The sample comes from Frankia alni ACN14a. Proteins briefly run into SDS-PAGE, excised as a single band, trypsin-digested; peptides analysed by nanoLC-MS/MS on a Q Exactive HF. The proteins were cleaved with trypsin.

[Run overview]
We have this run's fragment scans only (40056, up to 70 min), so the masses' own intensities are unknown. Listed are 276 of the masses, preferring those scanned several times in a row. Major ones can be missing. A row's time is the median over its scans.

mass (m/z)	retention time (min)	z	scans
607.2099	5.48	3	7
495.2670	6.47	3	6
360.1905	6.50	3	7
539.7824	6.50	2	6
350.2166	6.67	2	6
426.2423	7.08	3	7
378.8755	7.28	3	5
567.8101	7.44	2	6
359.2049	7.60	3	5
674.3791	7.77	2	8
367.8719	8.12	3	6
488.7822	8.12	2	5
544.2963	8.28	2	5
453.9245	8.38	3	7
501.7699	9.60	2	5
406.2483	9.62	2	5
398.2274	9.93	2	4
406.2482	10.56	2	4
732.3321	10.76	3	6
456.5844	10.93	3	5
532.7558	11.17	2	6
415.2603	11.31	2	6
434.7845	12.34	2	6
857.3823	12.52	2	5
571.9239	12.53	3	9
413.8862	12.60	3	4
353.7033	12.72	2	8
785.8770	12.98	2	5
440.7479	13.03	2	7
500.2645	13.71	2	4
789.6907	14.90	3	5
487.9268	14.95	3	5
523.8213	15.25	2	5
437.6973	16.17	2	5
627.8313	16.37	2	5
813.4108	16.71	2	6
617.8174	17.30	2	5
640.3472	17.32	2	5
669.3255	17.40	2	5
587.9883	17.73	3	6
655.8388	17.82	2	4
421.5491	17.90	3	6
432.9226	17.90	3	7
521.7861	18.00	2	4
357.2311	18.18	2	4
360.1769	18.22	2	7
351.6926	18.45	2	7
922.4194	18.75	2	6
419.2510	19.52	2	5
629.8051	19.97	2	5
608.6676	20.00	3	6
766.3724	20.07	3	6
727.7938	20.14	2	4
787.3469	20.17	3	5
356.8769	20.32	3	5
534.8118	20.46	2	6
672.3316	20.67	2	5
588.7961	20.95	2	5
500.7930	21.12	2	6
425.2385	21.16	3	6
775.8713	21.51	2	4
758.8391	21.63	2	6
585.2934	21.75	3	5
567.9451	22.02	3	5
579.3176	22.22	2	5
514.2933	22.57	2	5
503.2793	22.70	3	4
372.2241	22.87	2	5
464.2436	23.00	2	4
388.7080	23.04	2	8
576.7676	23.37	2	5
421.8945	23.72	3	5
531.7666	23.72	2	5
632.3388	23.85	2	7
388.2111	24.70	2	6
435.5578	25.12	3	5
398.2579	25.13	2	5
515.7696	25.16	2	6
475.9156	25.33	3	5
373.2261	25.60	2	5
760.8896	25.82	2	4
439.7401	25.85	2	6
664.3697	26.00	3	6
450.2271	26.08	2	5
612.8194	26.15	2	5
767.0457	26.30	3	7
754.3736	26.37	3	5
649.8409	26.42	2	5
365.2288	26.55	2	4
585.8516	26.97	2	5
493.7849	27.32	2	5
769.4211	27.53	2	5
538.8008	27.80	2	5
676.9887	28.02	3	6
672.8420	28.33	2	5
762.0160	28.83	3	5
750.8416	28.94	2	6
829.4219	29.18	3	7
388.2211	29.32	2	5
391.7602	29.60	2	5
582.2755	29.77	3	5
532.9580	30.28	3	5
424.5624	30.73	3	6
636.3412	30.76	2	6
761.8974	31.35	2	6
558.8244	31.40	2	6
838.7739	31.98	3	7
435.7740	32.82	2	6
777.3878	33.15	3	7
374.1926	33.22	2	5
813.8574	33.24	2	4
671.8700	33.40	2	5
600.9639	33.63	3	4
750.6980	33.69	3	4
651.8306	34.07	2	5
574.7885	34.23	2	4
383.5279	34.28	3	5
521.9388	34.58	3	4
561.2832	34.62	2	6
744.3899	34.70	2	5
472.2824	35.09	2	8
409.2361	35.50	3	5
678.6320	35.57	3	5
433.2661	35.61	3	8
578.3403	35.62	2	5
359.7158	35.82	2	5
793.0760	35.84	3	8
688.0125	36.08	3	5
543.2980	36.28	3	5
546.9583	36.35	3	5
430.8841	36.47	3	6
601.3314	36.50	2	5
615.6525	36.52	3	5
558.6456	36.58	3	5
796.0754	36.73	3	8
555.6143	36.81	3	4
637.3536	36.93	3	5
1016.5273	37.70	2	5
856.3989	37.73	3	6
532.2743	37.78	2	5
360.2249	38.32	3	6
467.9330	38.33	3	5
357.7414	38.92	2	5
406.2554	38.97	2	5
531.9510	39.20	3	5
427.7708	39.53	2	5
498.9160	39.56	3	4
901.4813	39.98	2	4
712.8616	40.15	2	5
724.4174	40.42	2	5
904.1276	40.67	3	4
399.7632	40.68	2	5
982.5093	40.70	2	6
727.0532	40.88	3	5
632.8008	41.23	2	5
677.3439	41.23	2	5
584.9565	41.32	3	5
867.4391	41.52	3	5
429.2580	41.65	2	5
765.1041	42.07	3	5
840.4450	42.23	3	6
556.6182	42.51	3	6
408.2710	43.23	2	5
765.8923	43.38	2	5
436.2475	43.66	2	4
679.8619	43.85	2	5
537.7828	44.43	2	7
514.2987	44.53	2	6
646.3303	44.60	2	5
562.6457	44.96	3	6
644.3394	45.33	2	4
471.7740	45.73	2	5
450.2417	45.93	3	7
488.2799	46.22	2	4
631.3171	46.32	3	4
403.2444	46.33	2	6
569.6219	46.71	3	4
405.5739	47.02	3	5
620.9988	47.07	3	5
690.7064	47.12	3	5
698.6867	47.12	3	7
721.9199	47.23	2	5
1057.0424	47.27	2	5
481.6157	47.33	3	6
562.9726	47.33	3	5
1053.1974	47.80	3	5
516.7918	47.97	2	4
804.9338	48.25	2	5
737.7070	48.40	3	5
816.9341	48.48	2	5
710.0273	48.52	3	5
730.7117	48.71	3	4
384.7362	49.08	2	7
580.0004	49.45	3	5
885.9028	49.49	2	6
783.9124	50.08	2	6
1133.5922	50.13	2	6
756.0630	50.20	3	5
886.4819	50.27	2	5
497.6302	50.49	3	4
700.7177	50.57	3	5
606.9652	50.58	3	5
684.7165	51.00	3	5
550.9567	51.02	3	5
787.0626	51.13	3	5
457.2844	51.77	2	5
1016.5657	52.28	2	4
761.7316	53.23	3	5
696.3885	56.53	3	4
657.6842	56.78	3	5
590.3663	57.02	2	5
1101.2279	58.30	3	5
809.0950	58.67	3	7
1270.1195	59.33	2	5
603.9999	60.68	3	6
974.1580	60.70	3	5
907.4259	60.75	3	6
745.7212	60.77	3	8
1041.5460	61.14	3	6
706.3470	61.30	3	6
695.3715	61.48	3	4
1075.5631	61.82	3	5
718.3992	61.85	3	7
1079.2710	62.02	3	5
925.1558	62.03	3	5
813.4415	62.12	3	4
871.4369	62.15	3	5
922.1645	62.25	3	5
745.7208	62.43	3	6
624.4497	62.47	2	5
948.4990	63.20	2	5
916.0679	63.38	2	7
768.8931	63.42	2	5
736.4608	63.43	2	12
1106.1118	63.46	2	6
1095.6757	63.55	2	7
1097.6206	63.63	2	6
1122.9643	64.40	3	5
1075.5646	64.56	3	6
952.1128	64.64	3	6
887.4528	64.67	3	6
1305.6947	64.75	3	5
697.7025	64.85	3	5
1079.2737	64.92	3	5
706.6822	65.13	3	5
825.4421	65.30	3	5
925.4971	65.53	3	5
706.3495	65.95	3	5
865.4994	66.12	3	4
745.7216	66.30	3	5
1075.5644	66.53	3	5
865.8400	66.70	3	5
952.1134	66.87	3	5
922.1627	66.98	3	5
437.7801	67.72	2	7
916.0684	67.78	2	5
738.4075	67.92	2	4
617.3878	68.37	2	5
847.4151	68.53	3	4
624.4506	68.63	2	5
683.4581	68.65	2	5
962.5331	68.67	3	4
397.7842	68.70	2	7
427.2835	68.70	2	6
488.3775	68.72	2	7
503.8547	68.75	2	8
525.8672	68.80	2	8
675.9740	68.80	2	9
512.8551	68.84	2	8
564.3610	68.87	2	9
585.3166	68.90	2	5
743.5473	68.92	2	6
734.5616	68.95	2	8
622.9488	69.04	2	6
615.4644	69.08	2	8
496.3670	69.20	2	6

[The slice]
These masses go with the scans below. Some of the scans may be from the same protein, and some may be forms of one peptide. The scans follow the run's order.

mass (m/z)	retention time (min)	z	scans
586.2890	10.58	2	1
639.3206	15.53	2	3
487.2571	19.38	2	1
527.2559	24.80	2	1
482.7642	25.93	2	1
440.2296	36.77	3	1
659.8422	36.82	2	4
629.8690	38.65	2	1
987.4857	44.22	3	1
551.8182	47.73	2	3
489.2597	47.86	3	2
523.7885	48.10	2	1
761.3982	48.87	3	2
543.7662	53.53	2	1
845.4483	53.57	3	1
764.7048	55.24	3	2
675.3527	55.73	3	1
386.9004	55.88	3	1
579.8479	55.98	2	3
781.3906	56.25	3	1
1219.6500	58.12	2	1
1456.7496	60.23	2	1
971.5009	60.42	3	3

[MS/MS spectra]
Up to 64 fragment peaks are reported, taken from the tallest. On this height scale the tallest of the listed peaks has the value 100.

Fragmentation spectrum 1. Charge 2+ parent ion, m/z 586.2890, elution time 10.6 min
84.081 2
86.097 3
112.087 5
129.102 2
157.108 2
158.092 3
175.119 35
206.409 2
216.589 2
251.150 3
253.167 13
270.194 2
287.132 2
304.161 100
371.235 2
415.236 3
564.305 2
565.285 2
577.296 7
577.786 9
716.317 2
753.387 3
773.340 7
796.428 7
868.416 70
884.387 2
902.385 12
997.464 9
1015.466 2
Rank 1: LREGPAEDER (near certain)
Annotation: {"Imm-L/I": 86.097, "Imm-R-NH3": 112.087, "y1-H2O": 157.108, "y1-NH3": 158.092, "y1": 175.119, "b2-NH3": 253.167, "b2": 270.194, "y2-NH3": 287.132, "y2": 304.161, "a3": 371.235, "precursor-NH3 2+": 577.786, "y6": 716.317, "b7": 753.387, "y7": 773.340, "b8": 868.416, "y8-H2O": 884.387, "y8": 902.385, "b9": 997.464}

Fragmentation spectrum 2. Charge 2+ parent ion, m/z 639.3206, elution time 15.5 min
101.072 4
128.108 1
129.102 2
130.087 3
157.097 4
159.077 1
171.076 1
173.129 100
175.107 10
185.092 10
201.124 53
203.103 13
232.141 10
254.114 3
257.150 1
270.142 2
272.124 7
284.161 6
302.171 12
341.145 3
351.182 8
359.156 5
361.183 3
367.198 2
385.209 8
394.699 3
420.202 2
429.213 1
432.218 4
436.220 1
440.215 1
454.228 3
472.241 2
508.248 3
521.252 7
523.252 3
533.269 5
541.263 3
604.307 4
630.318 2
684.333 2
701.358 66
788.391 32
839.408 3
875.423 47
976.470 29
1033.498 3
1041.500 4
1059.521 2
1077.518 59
Rank 1: TVTTSSPATAEGR (near certain)
Annotation: {"SP-CO internal": 157.097, "a2": 173.129, "TT-CO internal": 175.107, "SP internal": 185.092, "b2": 201.124, "TT internal": 203.103, "y2": 232.141, "SSP-H2O internal": 254.114, "SSP internal": 272.124, "b3-H2O": 284.161, "b3": 302.171, "y7 2+": 351.182, "TAEG internal": 359.156, "y3": 361.183, "b4-H2O": 385.209, "y8 2+": 394.699, "y9-H2O 2+": 429.213, "y4": 432.218, "b5-H2O": 472.241, "y5": 533.269, "y6": 604.307, "precursor-H2O 2+": 630.318, "y7-NH3": 684.333, "y7": 701.358, "y8": 788.391, "y9": 875.423, "y10": 976.470, "y11": 1077.518}

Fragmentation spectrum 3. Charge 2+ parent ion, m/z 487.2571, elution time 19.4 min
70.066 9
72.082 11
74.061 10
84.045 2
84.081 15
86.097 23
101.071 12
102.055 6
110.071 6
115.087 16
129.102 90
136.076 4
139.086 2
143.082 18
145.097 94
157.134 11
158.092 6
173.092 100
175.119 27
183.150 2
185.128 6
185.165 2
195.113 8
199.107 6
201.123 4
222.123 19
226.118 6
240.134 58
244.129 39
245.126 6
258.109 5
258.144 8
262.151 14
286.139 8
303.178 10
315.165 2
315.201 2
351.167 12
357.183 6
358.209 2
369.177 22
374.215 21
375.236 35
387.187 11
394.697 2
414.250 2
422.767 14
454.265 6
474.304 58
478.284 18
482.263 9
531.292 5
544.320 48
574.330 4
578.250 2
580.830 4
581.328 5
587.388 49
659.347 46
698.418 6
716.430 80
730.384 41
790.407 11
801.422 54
Rank 1: TAAADGLAGAR (near certain)
Annotation: {"a1": 74.061, "Imm-L/I": 86.097, "AA-CO internal": 115.087, "AA internal": 143.082, "a2": 145.097, "LA-CO internal": 157.134, "y1-NH3": 158.092, "b2": 173.092, "y1": 175.119, "LA internal": 185.128, "b3-H2O": 226.118, "b3": 244.129, "AAD internal": 258.109, "DGL internal": 286.139, "y3": 303.178, "b4": 315.165, "y4": 374.215, "y6": 544.320, "y7": 659.347, "y8": 730.384, "y9": 801.422}
Probably mixed in: EKEIVLSR [z=2] - b2 258.144, y2 262.151, y3 375.236, b3 387.187, y4 474.304, y5 587.388, y6 716.430

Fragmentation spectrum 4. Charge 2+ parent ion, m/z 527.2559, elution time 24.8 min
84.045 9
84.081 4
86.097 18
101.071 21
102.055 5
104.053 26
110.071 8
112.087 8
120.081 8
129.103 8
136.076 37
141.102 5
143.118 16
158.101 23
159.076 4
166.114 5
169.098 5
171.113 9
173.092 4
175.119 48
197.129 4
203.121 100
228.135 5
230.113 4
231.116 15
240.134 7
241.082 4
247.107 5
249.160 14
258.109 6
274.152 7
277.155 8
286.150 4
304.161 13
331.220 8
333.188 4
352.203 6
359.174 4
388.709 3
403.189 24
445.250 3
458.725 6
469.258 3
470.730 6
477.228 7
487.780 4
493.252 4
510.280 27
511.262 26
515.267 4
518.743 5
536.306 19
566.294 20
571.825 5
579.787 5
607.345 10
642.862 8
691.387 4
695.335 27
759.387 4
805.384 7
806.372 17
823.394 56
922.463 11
Rank 1: MVQEYVER (near certain)
Annotation: {"Imm-E-H2O": 84.045, "Imm-Q": 101.071, "Imm-E": 102.055, "Imm-M": 104.053, "Imm-R-NH3": 112.087, "Imm-Y": 136.076, "y1": 175.119, "a2": 203.121, "VQ internal": 228.135, "QE-CO internal": 230.113, "b2": 231.116, "QE internal": 258.109, "y2-H2O": 286.150, "y2": 304.161, "b3": 359.174, "precursor-NH3 2+": 518.743, "y4": 566.294, "y5": 695.335, "y6-H2O": 805.384, "y6-NH3": 806.372, "y6": 823.394, "y7": 922.463}

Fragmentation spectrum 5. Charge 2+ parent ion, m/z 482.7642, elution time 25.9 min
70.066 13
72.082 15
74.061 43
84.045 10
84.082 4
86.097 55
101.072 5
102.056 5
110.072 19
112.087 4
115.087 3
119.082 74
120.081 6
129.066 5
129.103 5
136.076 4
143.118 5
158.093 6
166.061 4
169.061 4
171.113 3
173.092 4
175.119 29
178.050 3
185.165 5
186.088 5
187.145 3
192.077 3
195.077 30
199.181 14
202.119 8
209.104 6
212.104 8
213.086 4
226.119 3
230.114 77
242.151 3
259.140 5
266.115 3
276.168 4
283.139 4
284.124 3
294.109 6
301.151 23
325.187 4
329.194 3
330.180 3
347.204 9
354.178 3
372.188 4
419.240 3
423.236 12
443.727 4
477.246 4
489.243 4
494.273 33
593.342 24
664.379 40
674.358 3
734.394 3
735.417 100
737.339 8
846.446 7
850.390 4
Rank 1: TQAAVFATR (near certain)
Annotation: {"Imm-V": 72.082, "a1": 74.061, "Imm-Q-NH3": 84.045, "Imm-Q": 101.072, "Imm-R-NH3": 112.087, "Imm-F": 120.081, "AV-CO internal": 143.118, "y1-NH3": 158.093, "AV internal": 171.113, "AT internal": 173.092, "y1": 175.119, "a2": 202.119, "b2-H2O": 212.104, "b2-NH3": 213.086, "b2": 230.114, "AAV internal": 242.151, "y2-NH3": 259.140, "y2": 276.168, "b3-H2O": 283.139, "b3-NH3": 284.124, "b3": 301.151, "y3-H2O": 329.194, "y3-NH3": 330.180, "y3": 347.204, "b4-H2O": 354.178, "b4": 372.188, "y8-H2O 2+": 423.236, "y4-NH3": 477.246, "y4": 494.273, "y5": 593.342, "y6": 664.379, "y7": 735.417, "y8-NH3": 846.446}

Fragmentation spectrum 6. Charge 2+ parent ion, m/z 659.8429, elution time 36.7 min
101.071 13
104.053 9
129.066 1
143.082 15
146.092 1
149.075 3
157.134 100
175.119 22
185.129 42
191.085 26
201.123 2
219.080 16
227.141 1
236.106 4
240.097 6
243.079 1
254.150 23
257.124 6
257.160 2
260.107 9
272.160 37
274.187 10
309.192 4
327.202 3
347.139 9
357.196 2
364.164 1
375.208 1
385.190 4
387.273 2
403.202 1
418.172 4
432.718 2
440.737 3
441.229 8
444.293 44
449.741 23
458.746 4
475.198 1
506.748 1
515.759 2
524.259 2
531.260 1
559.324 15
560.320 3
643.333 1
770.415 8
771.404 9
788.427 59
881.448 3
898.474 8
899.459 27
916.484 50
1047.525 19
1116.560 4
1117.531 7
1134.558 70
Rank 1: AISMQQTDGLVR (near certain)
Annotation: {"Imm-Q": 101.071, "Imm-M": 104.053, "a2": 157.134, "y1": 175.119, "b2": 185.129, "SM-CO internal": 191.085, "IS internal": 201.123, "SM internal": 219.080, "b3-H2O": 254.150, "QQ internal": 257.124, "y2-NH3": 257.160, "MQ internal": 260.107, "b3": 272.160, "y2": 274.187, "SMQ internal": 347.139, "a4": 375.208, "b4-H2O": 385.190, "y3": 387.273, "b4": 403.202, "y4": 444.293, "y8-H2O 2+": 449.741, "y8 2+": 458.746, "SMQQ internal": 475.198, "y9-NH3 2+": 515.759, "b5": 531.260, "y5": 559.324, "y7-H2O": 770.415, "y7-NH3": 771.404, "y7": 788.427, "y8-H2O": 898.474, "y8-NH3": 899.459, "y8": 916.484, "y9": 1047.525, "y10-NH3": 1117.531, "y10": 1134.558}

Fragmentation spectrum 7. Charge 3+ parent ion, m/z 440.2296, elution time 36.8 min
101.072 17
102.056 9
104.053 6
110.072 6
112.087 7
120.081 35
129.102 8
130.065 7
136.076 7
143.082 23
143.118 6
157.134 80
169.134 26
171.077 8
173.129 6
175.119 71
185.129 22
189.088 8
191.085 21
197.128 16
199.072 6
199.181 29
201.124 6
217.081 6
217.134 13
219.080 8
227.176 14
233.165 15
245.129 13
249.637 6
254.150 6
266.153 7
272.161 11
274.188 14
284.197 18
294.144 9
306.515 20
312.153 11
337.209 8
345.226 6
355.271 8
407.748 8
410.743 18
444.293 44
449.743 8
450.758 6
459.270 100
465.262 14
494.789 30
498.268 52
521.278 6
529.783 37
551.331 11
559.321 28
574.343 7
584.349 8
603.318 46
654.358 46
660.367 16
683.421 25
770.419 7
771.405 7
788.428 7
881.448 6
Same neutral mass as scan 6, in a different charge state and at about the same time. Shared peaks include scan 6's b2, b3, y1, y2, y4, y5 and y7.
Rank 1: AISMQQTDGLVR (near certain)
Annotation: {"Imm-Q": 101.072, "Imm-M": 104.053, "Imm-R-NH3": 112.087, "a2": 157.134, "y1": 175.119, "b2": 185.129, "b3-H2O": 254.150, "b3": 272.161, "y2": 274.188, "y4": 444.293, "y8-H2O 2+": 449.743, "y5": 559.321, "y6": 660.367, "y7-H2O": 770.419, "y7-NH3": 771.405, "y7": 788.428}

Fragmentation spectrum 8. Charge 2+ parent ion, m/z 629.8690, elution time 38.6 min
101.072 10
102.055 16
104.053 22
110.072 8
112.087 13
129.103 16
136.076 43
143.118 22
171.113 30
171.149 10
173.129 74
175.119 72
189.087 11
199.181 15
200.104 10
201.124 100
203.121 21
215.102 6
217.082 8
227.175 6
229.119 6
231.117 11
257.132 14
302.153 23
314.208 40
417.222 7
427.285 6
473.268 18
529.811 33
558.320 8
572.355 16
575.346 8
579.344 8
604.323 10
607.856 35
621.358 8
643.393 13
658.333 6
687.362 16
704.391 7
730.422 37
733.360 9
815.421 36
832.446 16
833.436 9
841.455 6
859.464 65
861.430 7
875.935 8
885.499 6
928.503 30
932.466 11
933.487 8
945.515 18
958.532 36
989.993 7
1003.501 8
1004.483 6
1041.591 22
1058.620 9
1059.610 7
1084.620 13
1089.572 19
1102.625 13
Rank 1: TVIIQEMIRR (near certain)
Annotation: {"Imm-Q": 101.072, "Imm-E": 102.055, "Imm-M": 104.053, "Imm-R-NH3": 112.087, "a2": 173.129, "y1": 175.119, "II-CO internal": 199.181, "b2": 201.124, "II internal": 227.175, "b3": 314.208, "b4": 427.285, "y7 2+": 473.268, "y8 2+": 529.811, "y4-NH3": 558.320, "y4": 575.346, "y9 2+": 579.344, "precursor-NH3 2+": 621.358, "y5-NH3": 687.362, "y5": 704.391, "b7": 815.421, "y6": 832.446, "b8": 928.503, "y8-NH3": 1041.591, "y8": 1058.620, "b9": 1084.620}

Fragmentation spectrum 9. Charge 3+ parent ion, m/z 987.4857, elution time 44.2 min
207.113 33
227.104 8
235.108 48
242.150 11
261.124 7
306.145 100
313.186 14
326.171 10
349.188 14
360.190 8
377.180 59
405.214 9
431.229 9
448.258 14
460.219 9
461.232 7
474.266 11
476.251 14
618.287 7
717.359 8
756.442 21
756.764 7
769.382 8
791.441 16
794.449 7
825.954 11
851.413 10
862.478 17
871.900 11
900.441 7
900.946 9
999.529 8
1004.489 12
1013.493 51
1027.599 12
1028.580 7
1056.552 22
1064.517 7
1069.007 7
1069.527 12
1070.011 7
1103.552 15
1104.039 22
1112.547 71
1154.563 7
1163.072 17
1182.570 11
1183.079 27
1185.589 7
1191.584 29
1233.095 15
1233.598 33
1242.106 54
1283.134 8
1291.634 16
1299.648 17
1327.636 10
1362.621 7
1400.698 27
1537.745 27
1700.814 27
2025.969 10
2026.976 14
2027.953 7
Rank 1: AYAAVTGTPTPEVYHTNEGHAGFLGLER selected as M+2 (near certain)
Annotation: {"a2": 207.113, "PE internal": 227.104, "b2": 235.108, "AAV internal": 242.150, "b3": 306.145, "PEV internal": 326.171, "a4": 349.188, "b4": 377.180, "YAAV internal": 405.214, "a5": 448.258, "y4": 474.266, "b5": 476.251, "b8-H2O": 717.359, "y14 2+": 769.382, "y7": 791.441, "y8": 862.478, "y16 2+": 900.441, "y16 2+ isotope": 900.946, "y9": 999.529, "y18-H2O 2+": 1004.489, "y18 2+": 1013.493, "y10": 1056.552, "y20-H2O 2+": 1103.552, "y20-NH3 2+": 1104.039, "y20 2+": 1112.547, "y21-NH3 2+": 1154.563, "y21 2+": 1163.072, "y22-H2O 2+": 1182.570, "y22-NH3 2+": 1183.079, "y11": 1185.589, "y22 2+": 1191.584, "y23-H2O 2+": 1233.095, "y23-NH3 2+": 1233.598, "y23 2+": 1242.106, "y24-NH3 2+": 1283.134, "y24 2+": 1291.634, "y12": 1299.648, "y13": 1400.698, "y14": 1537.745, "y15": 1700.814, "y18": 2025.969, "y18 isotope": 2026.976}

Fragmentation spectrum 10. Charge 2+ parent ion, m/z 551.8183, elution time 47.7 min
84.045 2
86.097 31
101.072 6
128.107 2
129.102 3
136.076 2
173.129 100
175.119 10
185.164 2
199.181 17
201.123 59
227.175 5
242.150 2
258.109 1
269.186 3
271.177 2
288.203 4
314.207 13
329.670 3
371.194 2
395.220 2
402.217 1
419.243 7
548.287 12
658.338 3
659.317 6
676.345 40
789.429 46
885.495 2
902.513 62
Against scan 8, this peptide measures about 156.10 Da lighter. Shared peaks include that scan's b2, b3 and y1. Moved by the same mass, divided by the ion's charge: scan 8's y4 to 419.243 (y3 here), y5 to 548.287 (y4 here), y6 to 676.345 (y5 here), y7 2+ to 395.220 (y6 2+ here), y8 to 902.513 (y7 here).
Rank 1: TVIIQEMIR (near certain)
Annotation: {"Imm-E-H2O": 84.045, "Imm-L/I": 86.097, "Imm-Q": 101.072, "a2": 173.129, "y1": 175.119, "II-CO internal": 199.181, "b2": 201.123, "II internal": 227.175, "IQ internal": 242.150, "QE internal": 258.109, "y2-NH3": 271.177, "y2": 288.203, "b3": 314.207, "y5-H2O 2+": 329.670, "IQE internal": 371.194, "y6 2+": 395.220, "y3-NH3": 402.217, "y3": 419.243, "y4": 548.287, "y5-H2O": 658.338, "y5-NH3": 659.317, "y5": 676.345, "y6": 789.429, "y7-NH3": 885.495, "y7": 902.513}

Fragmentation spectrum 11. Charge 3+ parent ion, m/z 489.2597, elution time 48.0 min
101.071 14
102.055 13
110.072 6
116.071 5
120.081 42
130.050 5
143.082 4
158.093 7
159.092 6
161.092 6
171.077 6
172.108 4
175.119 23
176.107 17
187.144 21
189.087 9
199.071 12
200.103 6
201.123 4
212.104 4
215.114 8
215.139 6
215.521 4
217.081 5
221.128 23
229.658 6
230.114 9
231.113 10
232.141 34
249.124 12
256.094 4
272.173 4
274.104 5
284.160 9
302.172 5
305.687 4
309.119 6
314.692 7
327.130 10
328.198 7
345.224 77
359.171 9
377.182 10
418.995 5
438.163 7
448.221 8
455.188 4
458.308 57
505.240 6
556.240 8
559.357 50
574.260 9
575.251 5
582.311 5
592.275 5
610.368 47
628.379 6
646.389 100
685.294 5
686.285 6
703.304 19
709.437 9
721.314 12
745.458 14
Rank 1: FTQAGSEVSTLLGR (near certain)
Annotation: {"Imm-Q": 101.071, "Imm-E": 102.055, "Imm-F": 120.081, "y1-NH3": 158.093, "ST-CO internal": 161.092, "ST-H2O internal": 171.077, "QA-CO internal": 172.108, "y1": 175.119, "TL-CO internal": 187.144, "ST internal": 189.087, "SE-H2O internal": 199.071, "QA internal": 200.103, "TQ-H2O internal": 212.104, "y2-NH3": 215.114, "TL internal": 215.139, "SE internal": 217.081, "a2": 221.128, "y4 2+": 229.658, "TQ internal": 230.114, "b2-H2O": 231.113, "y2": 232.141, "b2": 249.124, "GSE-H2O internal": 256.094, "GSE internal": 274.104, "STL-H2O internal": 284.160, "STL internal": 302.172, "y6-H2O 2+": 314.692, "y3-NH3": 328.198, "y3": 345.224, "b3-H2O": 359.171, "b3": 377.182, "b4": 448.221, "y4": 458.308, "b5": 505.240, "y5": 559.357, "b6-H2O": 574.260, "b6-NH3": 575.251, "b6": 592.275, "y6-H2O": 628.379, "y6": 646.389, "b7-H2O": 703.304, "b7": 721.314, "y7": 745.458}

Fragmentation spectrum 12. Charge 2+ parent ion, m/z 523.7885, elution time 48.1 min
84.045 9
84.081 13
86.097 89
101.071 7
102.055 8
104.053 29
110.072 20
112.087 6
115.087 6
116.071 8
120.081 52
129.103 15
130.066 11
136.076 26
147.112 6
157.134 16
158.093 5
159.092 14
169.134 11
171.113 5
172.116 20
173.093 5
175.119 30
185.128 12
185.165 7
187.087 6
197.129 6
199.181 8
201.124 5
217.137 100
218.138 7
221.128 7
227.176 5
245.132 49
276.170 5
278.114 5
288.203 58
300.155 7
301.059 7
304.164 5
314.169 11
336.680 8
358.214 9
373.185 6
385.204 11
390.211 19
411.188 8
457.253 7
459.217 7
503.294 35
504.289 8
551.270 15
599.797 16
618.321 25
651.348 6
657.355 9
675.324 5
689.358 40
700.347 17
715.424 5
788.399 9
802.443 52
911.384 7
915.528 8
Rank 1: MLLADLGTGR (near certain)
Annotation: {"Imm-L/I": 86.097, "Imm-M": 104.053, "Imm-R-NH3": 112.087, "LA-CO internal": 157.134, "y1-NH3": 158.093, "LG internal": 171.113, "y1": 175.119, "LA internal": 185.128, "LL-CO internal": 199.181, "a2": 217.137, "LL internal": 227.176, "b2": 245.132, "LAD internal": 300.155, "b3": 358.214, "y4-NH3": 373.185, "y4": 390.211, "y5": 503.294, "y6": 618.321, "y7": 689.358, "y8": 802.443, "y9": 915.528}

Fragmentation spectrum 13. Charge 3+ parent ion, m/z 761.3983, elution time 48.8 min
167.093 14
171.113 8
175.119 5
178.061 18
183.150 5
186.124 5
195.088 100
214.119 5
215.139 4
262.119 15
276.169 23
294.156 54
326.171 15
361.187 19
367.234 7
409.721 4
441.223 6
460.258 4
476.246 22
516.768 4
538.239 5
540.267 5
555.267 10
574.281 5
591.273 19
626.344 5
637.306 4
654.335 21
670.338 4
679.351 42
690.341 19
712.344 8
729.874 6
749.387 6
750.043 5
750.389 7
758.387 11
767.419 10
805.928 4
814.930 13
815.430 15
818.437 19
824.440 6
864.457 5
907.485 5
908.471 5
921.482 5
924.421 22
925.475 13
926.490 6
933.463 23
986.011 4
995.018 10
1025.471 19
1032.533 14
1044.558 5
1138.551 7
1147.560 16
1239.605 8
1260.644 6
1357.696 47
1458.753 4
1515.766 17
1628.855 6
Rank 1: GHVFNVLGTPLDVDKVDAETR (near certain)
Annotation: {"a2": 167.093, "y1": 175.119, "NV-CO internal": 186.124, "b2": 195.088, "NV internal": 214.119, "FN internal": 262.119, "y2": 276.169, "b3": 294.156, "PLD internal": 326.171, "VFN internal": 361.187, "y7 2+": 409.721, "b4": 441.223, "VFNV internal": 460.258, "y4": 476.246, "y9 2+": 516.768, "b5-NH3": 538.239, "PLDVD internal": 540.267, "b5": 555.267, "y10 2+": 574.281, "y5": 591.273, "a6": 626.344, "b6-NH3": 637.306, "b6": 654.335, "y12 2+": 679.351, "y6": 690.341, "y13 2+": 729.874, "y14-H2O 2+": 749.387, "b7-NH3": 750.389, "y14 2+": 758.387, "b7": 767.419, "y15-H2O 2+": 805.928, "y15 2+": 814.930, "y15 2+ isotope": 815.430, "y7": 818.437, "b8": 824.440, "y16 2+": 864.457, "b9-H2O": 907.485, "y17 2+": 921.482, "y8": 933.463, "y18-H2O 2+": 986.011, "y18 2+": 995.018, "y9": 1032.533, "y19 2+": 1044.558, "y10": 1147.560, "y11": 1260.644, "y12": 1357.696, "y13": 1458.753, "y14": 1515.766, "y15": 1628.855}
Probably mixed in: AVLTITPDYGYGPR [z=2] - b2 171.113, y6 712.344, y8 924.421, y9 1025.471, y10 1138.551, y11 1239.605

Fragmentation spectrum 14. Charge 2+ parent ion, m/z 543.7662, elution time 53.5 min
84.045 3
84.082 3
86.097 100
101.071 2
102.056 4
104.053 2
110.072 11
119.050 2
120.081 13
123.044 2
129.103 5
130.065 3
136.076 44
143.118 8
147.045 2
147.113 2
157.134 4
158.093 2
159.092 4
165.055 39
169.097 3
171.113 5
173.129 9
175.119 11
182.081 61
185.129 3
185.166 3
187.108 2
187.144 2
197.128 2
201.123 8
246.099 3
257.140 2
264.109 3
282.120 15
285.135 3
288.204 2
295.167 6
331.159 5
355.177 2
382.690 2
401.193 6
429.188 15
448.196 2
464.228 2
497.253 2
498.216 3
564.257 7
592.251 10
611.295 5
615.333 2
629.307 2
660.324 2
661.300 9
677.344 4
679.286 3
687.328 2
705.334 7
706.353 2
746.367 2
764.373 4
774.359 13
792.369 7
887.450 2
Rank 1: not identified

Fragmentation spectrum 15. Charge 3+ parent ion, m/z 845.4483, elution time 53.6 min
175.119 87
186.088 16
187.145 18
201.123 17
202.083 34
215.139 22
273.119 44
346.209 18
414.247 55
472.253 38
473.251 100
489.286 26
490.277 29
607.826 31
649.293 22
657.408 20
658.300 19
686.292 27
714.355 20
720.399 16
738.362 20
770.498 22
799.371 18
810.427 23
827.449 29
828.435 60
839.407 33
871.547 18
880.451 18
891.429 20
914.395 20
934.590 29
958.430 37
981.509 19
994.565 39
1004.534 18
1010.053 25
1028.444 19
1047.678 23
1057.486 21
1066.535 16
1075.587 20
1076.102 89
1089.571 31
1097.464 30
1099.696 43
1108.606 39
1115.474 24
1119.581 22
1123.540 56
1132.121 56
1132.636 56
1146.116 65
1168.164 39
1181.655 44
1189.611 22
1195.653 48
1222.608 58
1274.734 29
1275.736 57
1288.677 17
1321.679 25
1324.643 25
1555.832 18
Rank 1: AQVGRVPLLLLDSDVEDNQPAER (very likely)
Annotation: {"y1": 175.119, "y4": 472.253, "y6": 714.355, "b9": 934.590, "y8": 958.430, "b10": 1047.678, "y9": 1057.486}
Probably mixed in: NAIHLATLGWHVVGADFSATAVER [z=3] - b2 186.088, y8 880.451, y11 1123.540, y12 1222.608, y13 1321.679

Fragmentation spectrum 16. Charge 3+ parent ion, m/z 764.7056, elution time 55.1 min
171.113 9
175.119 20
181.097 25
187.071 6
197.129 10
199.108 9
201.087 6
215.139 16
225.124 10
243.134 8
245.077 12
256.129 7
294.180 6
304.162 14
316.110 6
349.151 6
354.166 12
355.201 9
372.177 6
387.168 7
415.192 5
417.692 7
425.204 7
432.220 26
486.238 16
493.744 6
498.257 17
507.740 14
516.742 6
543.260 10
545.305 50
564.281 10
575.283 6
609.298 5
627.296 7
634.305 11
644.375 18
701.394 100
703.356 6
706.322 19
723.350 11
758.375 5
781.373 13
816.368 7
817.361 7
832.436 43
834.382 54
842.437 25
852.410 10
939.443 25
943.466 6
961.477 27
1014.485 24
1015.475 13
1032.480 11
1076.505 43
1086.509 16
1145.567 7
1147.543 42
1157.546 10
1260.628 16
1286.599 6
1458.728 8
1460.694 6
Rank 1: MPSAVGYQPTLADEMGVLQER (near certain)
Annotation: {"AV internal": 171.113, "y1": 175.119, "PT-H2O internal": 181.097, "AD internal": 187.071, "TL-H2O internal": 197.129, "PT internal": 199.108, "TL internal": 215.139, "DE internal": 245.077, "PSA internal": 256.129, "y2": 304.162, "GYQ internal": 349.151, "PSAV internal": 355.201, "b4": 387.168, "y3-NH3": 415.192, "y3": 432.220, "b5": 486.238, "PTLAD internal": 498.257, "b6": 543.260, "y4": 545.305, "PSAVGY internal": 575.283, "PTLADE internal": 627.296, "y5": 644.375, "y6": 701.394, "b7": 706.322, "b8-H2O": 816.368, "b8-NH3": 817.361, "y7": 832.436, "b8": 834.382, "y8-H2O": 943.466, "y8": 961.477, "b10": 1032.480, "y9": 1076.505, "b11": 1145.567, "y10": 1147.543, "y11": 1260.628, "y13": 1458.728}
Probably mixed in: ELEAFSAFGSDLDK [z=2] - b2 243.134, b3 372.177, y6 634.305, y7 781.373, y8 852.410, y9 939.443, y10 1086.509, y11 1157.546, y12 1286.599

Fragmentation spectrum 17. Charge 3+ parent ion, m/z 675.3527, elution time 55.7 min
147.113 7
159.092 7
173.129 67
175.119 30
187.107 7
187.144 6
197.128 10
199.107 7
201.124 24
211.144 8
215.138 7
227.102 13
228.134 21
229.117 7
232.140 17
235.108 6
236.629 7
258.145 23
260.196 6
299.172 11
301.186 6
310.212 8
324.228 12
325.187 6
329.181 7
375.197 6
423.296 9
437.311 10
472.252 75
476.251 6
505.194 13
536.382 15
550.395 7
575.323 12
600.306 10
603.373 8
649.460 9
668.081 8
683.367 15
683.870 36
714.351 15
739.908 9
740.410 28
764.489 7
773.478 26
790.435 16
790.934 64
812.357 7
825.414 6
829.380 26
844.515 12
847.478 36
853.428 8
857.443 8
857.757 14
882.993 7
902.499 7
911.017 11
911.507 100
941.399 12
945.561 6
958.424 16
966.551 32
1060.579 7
Rank 1: VPLLLLDSDVEDNQPAER selected as M+1 (near certain)
Annotation: {"y1": 175.119, "b2": 197.128, "y4 2+": 236.629, "b3": 310.212, "PLL internal": 324.228, "y3": 375.197, "b4": 423.296, "PLLL internal": 437.311, "y4": 472.252, "b5": 536.382, "PLLLL internal": 550.395, "y5": 600.306, "b6": 649.460, "y6": 714.351, "b7": 764.489, "y7-NH3": 812.357, "y7": 829.380, "y8-NH3": 941.399, "y8": 958.424, "b9": 966.551}

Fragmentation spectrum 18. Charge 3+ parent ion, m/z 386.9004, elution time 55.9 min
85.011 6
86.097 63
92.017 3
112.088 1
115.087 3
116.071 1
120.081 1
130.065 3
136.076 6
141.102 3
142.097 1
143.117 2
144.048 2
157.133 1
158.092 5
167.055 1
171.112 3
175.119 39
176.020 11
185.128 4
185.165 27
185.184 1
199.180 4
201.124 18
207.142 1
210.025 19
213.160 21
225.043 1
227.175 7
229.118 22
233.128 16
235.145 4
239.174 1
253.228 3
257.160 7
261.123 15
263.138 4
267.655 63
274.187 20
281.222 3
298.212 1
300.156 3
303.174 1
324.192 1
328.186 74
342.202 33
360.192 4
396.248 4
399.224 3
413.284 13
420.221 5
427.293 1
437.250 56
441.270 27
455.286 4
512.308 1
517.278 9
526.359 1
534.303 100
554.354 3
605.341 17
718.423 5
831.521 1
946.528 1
Rank 1: VIDLLAPYVR (near certain)
Annotation: {"Imm-L/I": 86.097, "Imm-R-NH3": 112.088, "Imm-Y": 136.076, "LA-CO internal": 157.133, "y1-NH3": 158.092, "y1": 175.119, "LA internal": 185.128, "a2": 185.165, "LL-CO internal": 199.180, "ID-CO internal": 201.124, "b2": 213.160, "LL internal": 227.175, "ID internal": 229.118, "PY-CO internal": 233.128, "YV-CO internal": 235.145, "y2-NH3": 257.160, "PY internal": 261.123, "YV internal": 263.138, "y4 2+": 267.655, "y2": 274.187, "LLA internal": 298.212, "y5 2+": 303.174, "b3": 328.186, "IDL internal": 342.202, "PYV internal": 360.192, "y3-NH3": 420.221, "y3": 437.250, "b4": 441.270, "IDLL internal": 455.286, "y4-NH3": 517.278, "a5": 526.359, "y4": 534.303, "b5": 554.354, "y5": 605.341, "y6": 718.423, "y8": 946.528}

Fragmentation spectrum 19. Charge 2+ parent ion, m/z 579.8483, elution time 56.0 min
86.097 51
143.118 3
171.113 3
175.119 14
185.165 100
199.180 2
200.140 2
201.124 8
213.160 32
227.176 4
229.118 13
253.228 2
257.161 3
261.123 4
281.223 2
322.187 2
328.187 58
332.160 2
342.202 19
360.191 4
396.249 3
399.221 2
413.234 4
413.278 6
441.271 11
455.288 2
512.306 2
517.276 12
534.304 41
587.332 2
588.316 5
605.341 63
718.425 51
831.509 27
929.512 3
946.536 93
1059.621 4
The same neutral mass as scan 18, in a different charge state and at about the same time. The peaks in common include scan 18's b2, b3, b4, y1, y4, y5, y6 and y8.
Rank 1: VIDLLAPYVR (near certain)
Annotation: {"Imm-L/I": 86.097, "y1": 175.119, "a2": 185.165, "LL-CO internal": 199.180, "ID-CO internal": 201.124, "b2": 213.160, "LL internal": 227.176, "ID internal": 229.118, "y2-NH3": 257.161, "PY internal": 261.123, "b3": 328.187, "APY internal": 332.160, "IDL internal": 342.202, "PYV internal": 360.191, "a4": 413.278, "b4": 441.271, "IDLL internal": 455.288, "y4-NH3": 517.276, "y4": 534.304, "y5-NH3": 588.316, "y5": 605.341, "y6": 718.425, "y7": 831.509, "y8-NH3": 929.512, "y8": 946.536, "y9": 1059.621}

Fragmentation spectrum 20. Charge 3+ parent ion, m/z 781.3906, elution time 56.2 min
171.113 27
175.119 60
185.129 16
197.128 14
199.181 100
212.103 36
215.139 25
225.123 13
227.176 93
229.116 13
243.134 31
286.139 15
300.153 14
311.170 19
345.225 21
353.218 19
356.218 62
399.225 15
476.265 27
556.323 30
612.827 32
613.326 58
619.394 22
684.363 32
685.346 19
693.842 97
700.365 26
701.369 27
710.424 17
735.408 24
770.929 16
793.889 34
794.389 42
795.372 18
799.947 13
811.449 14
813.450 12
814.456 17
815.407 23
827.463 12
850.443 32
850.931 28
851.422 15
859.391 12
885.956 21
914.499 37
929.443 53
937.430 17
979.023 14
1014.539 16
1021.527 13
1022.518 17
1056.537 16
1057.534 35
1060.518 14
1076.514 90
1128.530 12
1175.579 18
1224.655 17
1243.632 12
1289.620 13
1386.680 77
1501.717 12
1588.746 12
Rank 1: ILELGVESDPNVFNMAHMGLR (near certain)
Annotation: {"LG internal": 171.113, "y1": 175.119, "a2": 199.181, "PN internal": 212.103, "LE-CO internal": 215.139, "LE-H2O internal": 225.123, "b2": 227.176, "VE internal": 229.116, "LE internal": 243.134, "GVE internal": 286.139, "ELG internal": 300.153, "PNV internal": 311.170, "y3": 345.225, "b3": 356.218, "ELGV internal": 399.225, "y4": 476.265, "y5": 613.326, "y6": 684.363, "y12 2+": 693.842, "y7": 815.407, "y15 2+": 859.391, "y8": 929.443, "y17 2+": 937.430, "y9": 1076.514, "y10": 1175.579, "y11": 1289.620, "y12": 1386.680, "y13": 1501.717, "y14": 1588.746}

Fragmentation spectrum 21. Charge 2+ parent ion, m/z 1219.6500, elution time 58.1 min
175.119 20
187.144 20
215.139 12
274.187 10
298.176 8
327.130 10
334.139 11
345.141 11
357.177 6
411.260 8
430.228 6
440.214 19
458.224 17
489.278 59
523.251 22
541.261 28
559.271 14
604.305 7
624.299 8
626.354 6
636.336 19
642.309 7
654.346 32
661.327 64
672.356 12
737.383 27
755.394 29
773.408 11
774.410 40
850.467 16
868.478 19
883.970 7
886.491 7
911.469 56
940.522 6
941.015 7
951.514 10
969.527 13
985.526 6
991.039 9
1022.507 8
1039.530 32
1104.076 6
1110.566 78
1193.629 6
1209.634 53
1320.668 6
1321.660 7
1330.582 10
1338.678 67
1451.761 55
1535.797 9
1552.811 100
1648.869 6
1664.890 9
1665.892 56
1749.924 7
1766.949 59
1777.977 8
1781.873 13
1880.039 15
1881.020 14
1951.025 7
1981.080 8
Rank 1: TIGGETLTLTLEVAQHIGDNTVR (near certain)
Annotation: {"y1": 175.119, "a2": 187.144, "b2": 215.139, "y2": 274.187, "GGET internal": 345.141, "IGGE internal": 357.177, "a5": 430.228, "b5-H2O": 440.214, "b5": 458.224, "y4": 489.278, "b6-H2O": 541.261, "b6": 559.271, "y5": 604.305, "b7-H2O": 654.346, "y6": 661.327, "b7": 672.356, "b8-H2O": 755.394, "b8": 773.408, "y7": 774.410, "b9-H2O": 868.478, "y16 2+": 883.970, "b9": 886.491, "y8": 911.469, "y17 2+": 940.522, "b10-H2O": 969.527, "y18 2+": 991.039, "y9-NH3": 1022.507, "y9": 1039.530, "y21-NH3 2+": 1104.076, "y10": 1110.566, "y11": 1209.634, "y12-H2O": 1320.668, "y12-NH3": 1321.660, "y12": 1338.678, "y13": 1451.761, "y14": 1552.811, "y15-NH3": 1648.869, "b16": 1664.890, "y15": 1665.892, "y16-NH3": 1749.924, "y16": 1766.949, "b17": 1777.977, "y17": 1880.039, "y18": 1981.080}

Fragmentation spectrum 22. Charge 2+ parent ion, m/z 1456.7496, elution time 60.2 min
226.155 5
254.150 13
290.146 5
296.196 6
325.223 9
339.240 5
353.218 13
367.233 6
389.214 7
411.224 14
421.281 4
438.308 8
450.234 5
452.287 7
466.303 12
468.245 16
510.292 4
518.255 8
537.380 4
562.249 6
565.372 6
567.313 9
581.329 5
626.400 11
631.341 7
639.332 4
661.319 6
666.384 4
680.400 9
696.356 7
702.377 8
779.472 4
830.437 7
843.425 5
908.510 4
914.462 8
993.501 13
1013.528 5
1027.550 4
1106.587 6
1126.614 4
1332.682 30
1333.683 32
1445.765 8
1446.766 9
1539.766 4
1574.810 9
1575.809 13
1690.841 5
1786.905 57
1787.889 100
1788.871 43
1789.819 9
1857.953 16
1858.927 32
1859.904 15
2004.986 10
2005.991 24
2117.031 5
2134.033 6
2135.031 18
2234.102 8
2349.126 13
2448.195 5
Rank 1: VIGPVVDVEFAPDELPEIYQALEVDR (near certain)
Annotation: {"GPV internal": 254.150, "y2": 290.146, "PVV internal": 296.196, "a4": 339.240, "GPVV internal": 353.218, "b4": 367.233, "y3": 389.214, "PVVD internal": 411.224, "a5": 438.308, "b5": 466.303, "PVVDV internal": 510.292, "y4": 518.255, "a6": 537.380, "b6": 565.372, "y5": 631.341, "PVVDVE internal": 639.332, "b7": 680.400, "y6": 702.377, "b8": 779.472, "y7": 830.437, "b9": 908.510, "y8": 993.501, "y9": 1106.587, "b11": 1126.614, "y11": 1332.682, "y11 isotope": 1333.683, "y12": 1445.765, "y12 isotope": 1446.766, "y13": 1574.810, "y13 isotope": 1575.809, "y17": 2004.986, "y18": 2134.033}

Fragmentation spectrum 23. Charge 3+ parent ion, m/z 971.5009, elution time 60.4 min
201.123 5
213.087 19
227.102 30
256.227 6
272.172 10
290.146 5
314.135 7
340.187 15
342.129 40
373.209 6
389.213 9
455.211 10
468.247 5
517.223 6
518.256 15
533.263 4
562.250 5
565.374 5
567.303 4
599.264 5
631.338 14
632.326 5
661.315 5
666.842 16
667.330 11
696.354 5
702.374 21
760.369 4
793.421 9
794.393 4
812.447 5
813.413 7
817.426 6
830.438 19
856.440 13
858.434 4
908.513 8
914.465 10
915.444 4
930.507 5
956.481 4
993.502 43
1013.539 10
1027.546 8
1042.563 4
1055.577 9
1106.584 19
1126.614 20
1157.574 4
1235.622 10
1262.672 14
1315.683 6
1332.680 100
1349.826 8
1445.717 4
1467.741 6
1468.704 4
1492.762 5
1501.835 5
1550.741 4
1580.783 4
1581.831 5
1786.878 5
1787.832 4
Same neutral mass as scan 22, at another charge and at about the same time. Recurring here: scan 22's y3, y4, y5, y6, y7, y8, y9 and y11.
Rank 1: VIGPVVDVEFAPDELPEIYQALEVDR (near certain)
Annotation: {"PD internal": 213.087, "PE internal": 227.102, "y2": 290.146, "ELP internal": 340.187, "PDE internal": 342.129, "y3": 389.213, "PDEL internal": 455.211, "y4": 518.256, "b6": 565.374, "y5": 631.338, "y11 2+": 666.842, "y6": 702.374, "y7-NH3": 813.413, "y7": 830.438, "b9": 908.513, "y8": 993.502, "b10": 1055.577, "y9": 1106.584, "b11": 1126.614, "y10": 1235.622, "y11": 1332.680, "b14": 1467.741, "y15": 1786.878}

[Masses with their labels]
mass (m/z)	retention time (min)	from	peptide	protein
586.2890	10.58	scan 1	LREGPAEDER	Two-component system response regulator (Q0RNE9)
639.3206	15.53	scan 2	TVTTSSPATAEGR	atpD
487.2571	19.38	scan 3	TAAADGLAGAR	glgP
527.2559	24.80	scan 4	MVQEYVER	glgP
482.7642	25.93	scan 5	TQAAVFATR	Two-component system response regulator (Q0RNE9)
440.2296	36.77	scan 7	AISMQQTDGLVR	atpD
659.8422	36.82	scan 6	AISMQQTDGLVR	atpD
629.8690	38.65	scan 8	TVIIQEMIRR	atpD
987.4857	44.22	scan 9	AYAAVTGTPTPEVYHTNEGHAGFLGLER selected as M+2	glgP
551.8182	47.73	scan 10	TVIIQEMIR	atpD
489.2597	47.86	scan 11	FTQAGSEVSTLLGR	atpD
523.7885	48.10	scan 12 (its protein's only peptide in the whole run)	MLLADLGTGR	SAM-dependent methyltransferase (Q0RGN9) (rests on one peptide)
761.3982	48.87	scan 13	GHVFNVLGTPLDVDKVDAETR	atpD
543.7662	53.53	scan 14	no label	-
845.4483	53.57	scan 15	AQVGRVPLLLLDSDVEDNQPAER	glgP
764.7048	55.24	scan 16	MPSAVGYQPTLADEMGVLQER	atpD
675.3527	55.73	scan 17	VPLLLLDSDVEDNQPAER selected as M+1	glgP
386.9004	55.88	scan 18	VIDLLAPYVR	atpD
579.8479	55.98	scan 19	VIDLLAPYVR	atpD
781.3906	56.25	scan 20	ILELGVESDPNVFNMAHMGLR	glgP
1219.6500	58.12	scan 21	TIGGETLTLTLEVAQHIGDNTVR	atpD
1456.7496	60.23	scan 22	VIGPVVDVEFAPDELPEIYQALEVDR	atpD
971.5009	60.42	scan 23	VIGPVVDVEFAPDELPEIYQALEVDR	atpD

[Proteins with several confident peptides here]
- Scans 1 and 5: 2 peptides of Two-component system response regulator (FRAAL2290, Q0RNE9). These scans cover residues 109-118 and 170-178 of its 181 residues.
- Scans 2, 6, 7, 8, 10, 11, 13, 16, 18, 19, 21, 22 and 23: 10 peptides of ATP synthase subunit beta (atpD, Q0RDB4). These scans cover residues 2-14, 24-84, 105-125, 151-160, 175-184 and 267-301 of its 479 residues.
- Scans 3, 4, 9, 15, 17 and 20: 6 peptides of glycogen phosphorylase (glgP, Q0RDG0). These scans cover residues 212-234, 265-292, 352-372, 700-707 and 718-728 of its 852 residues.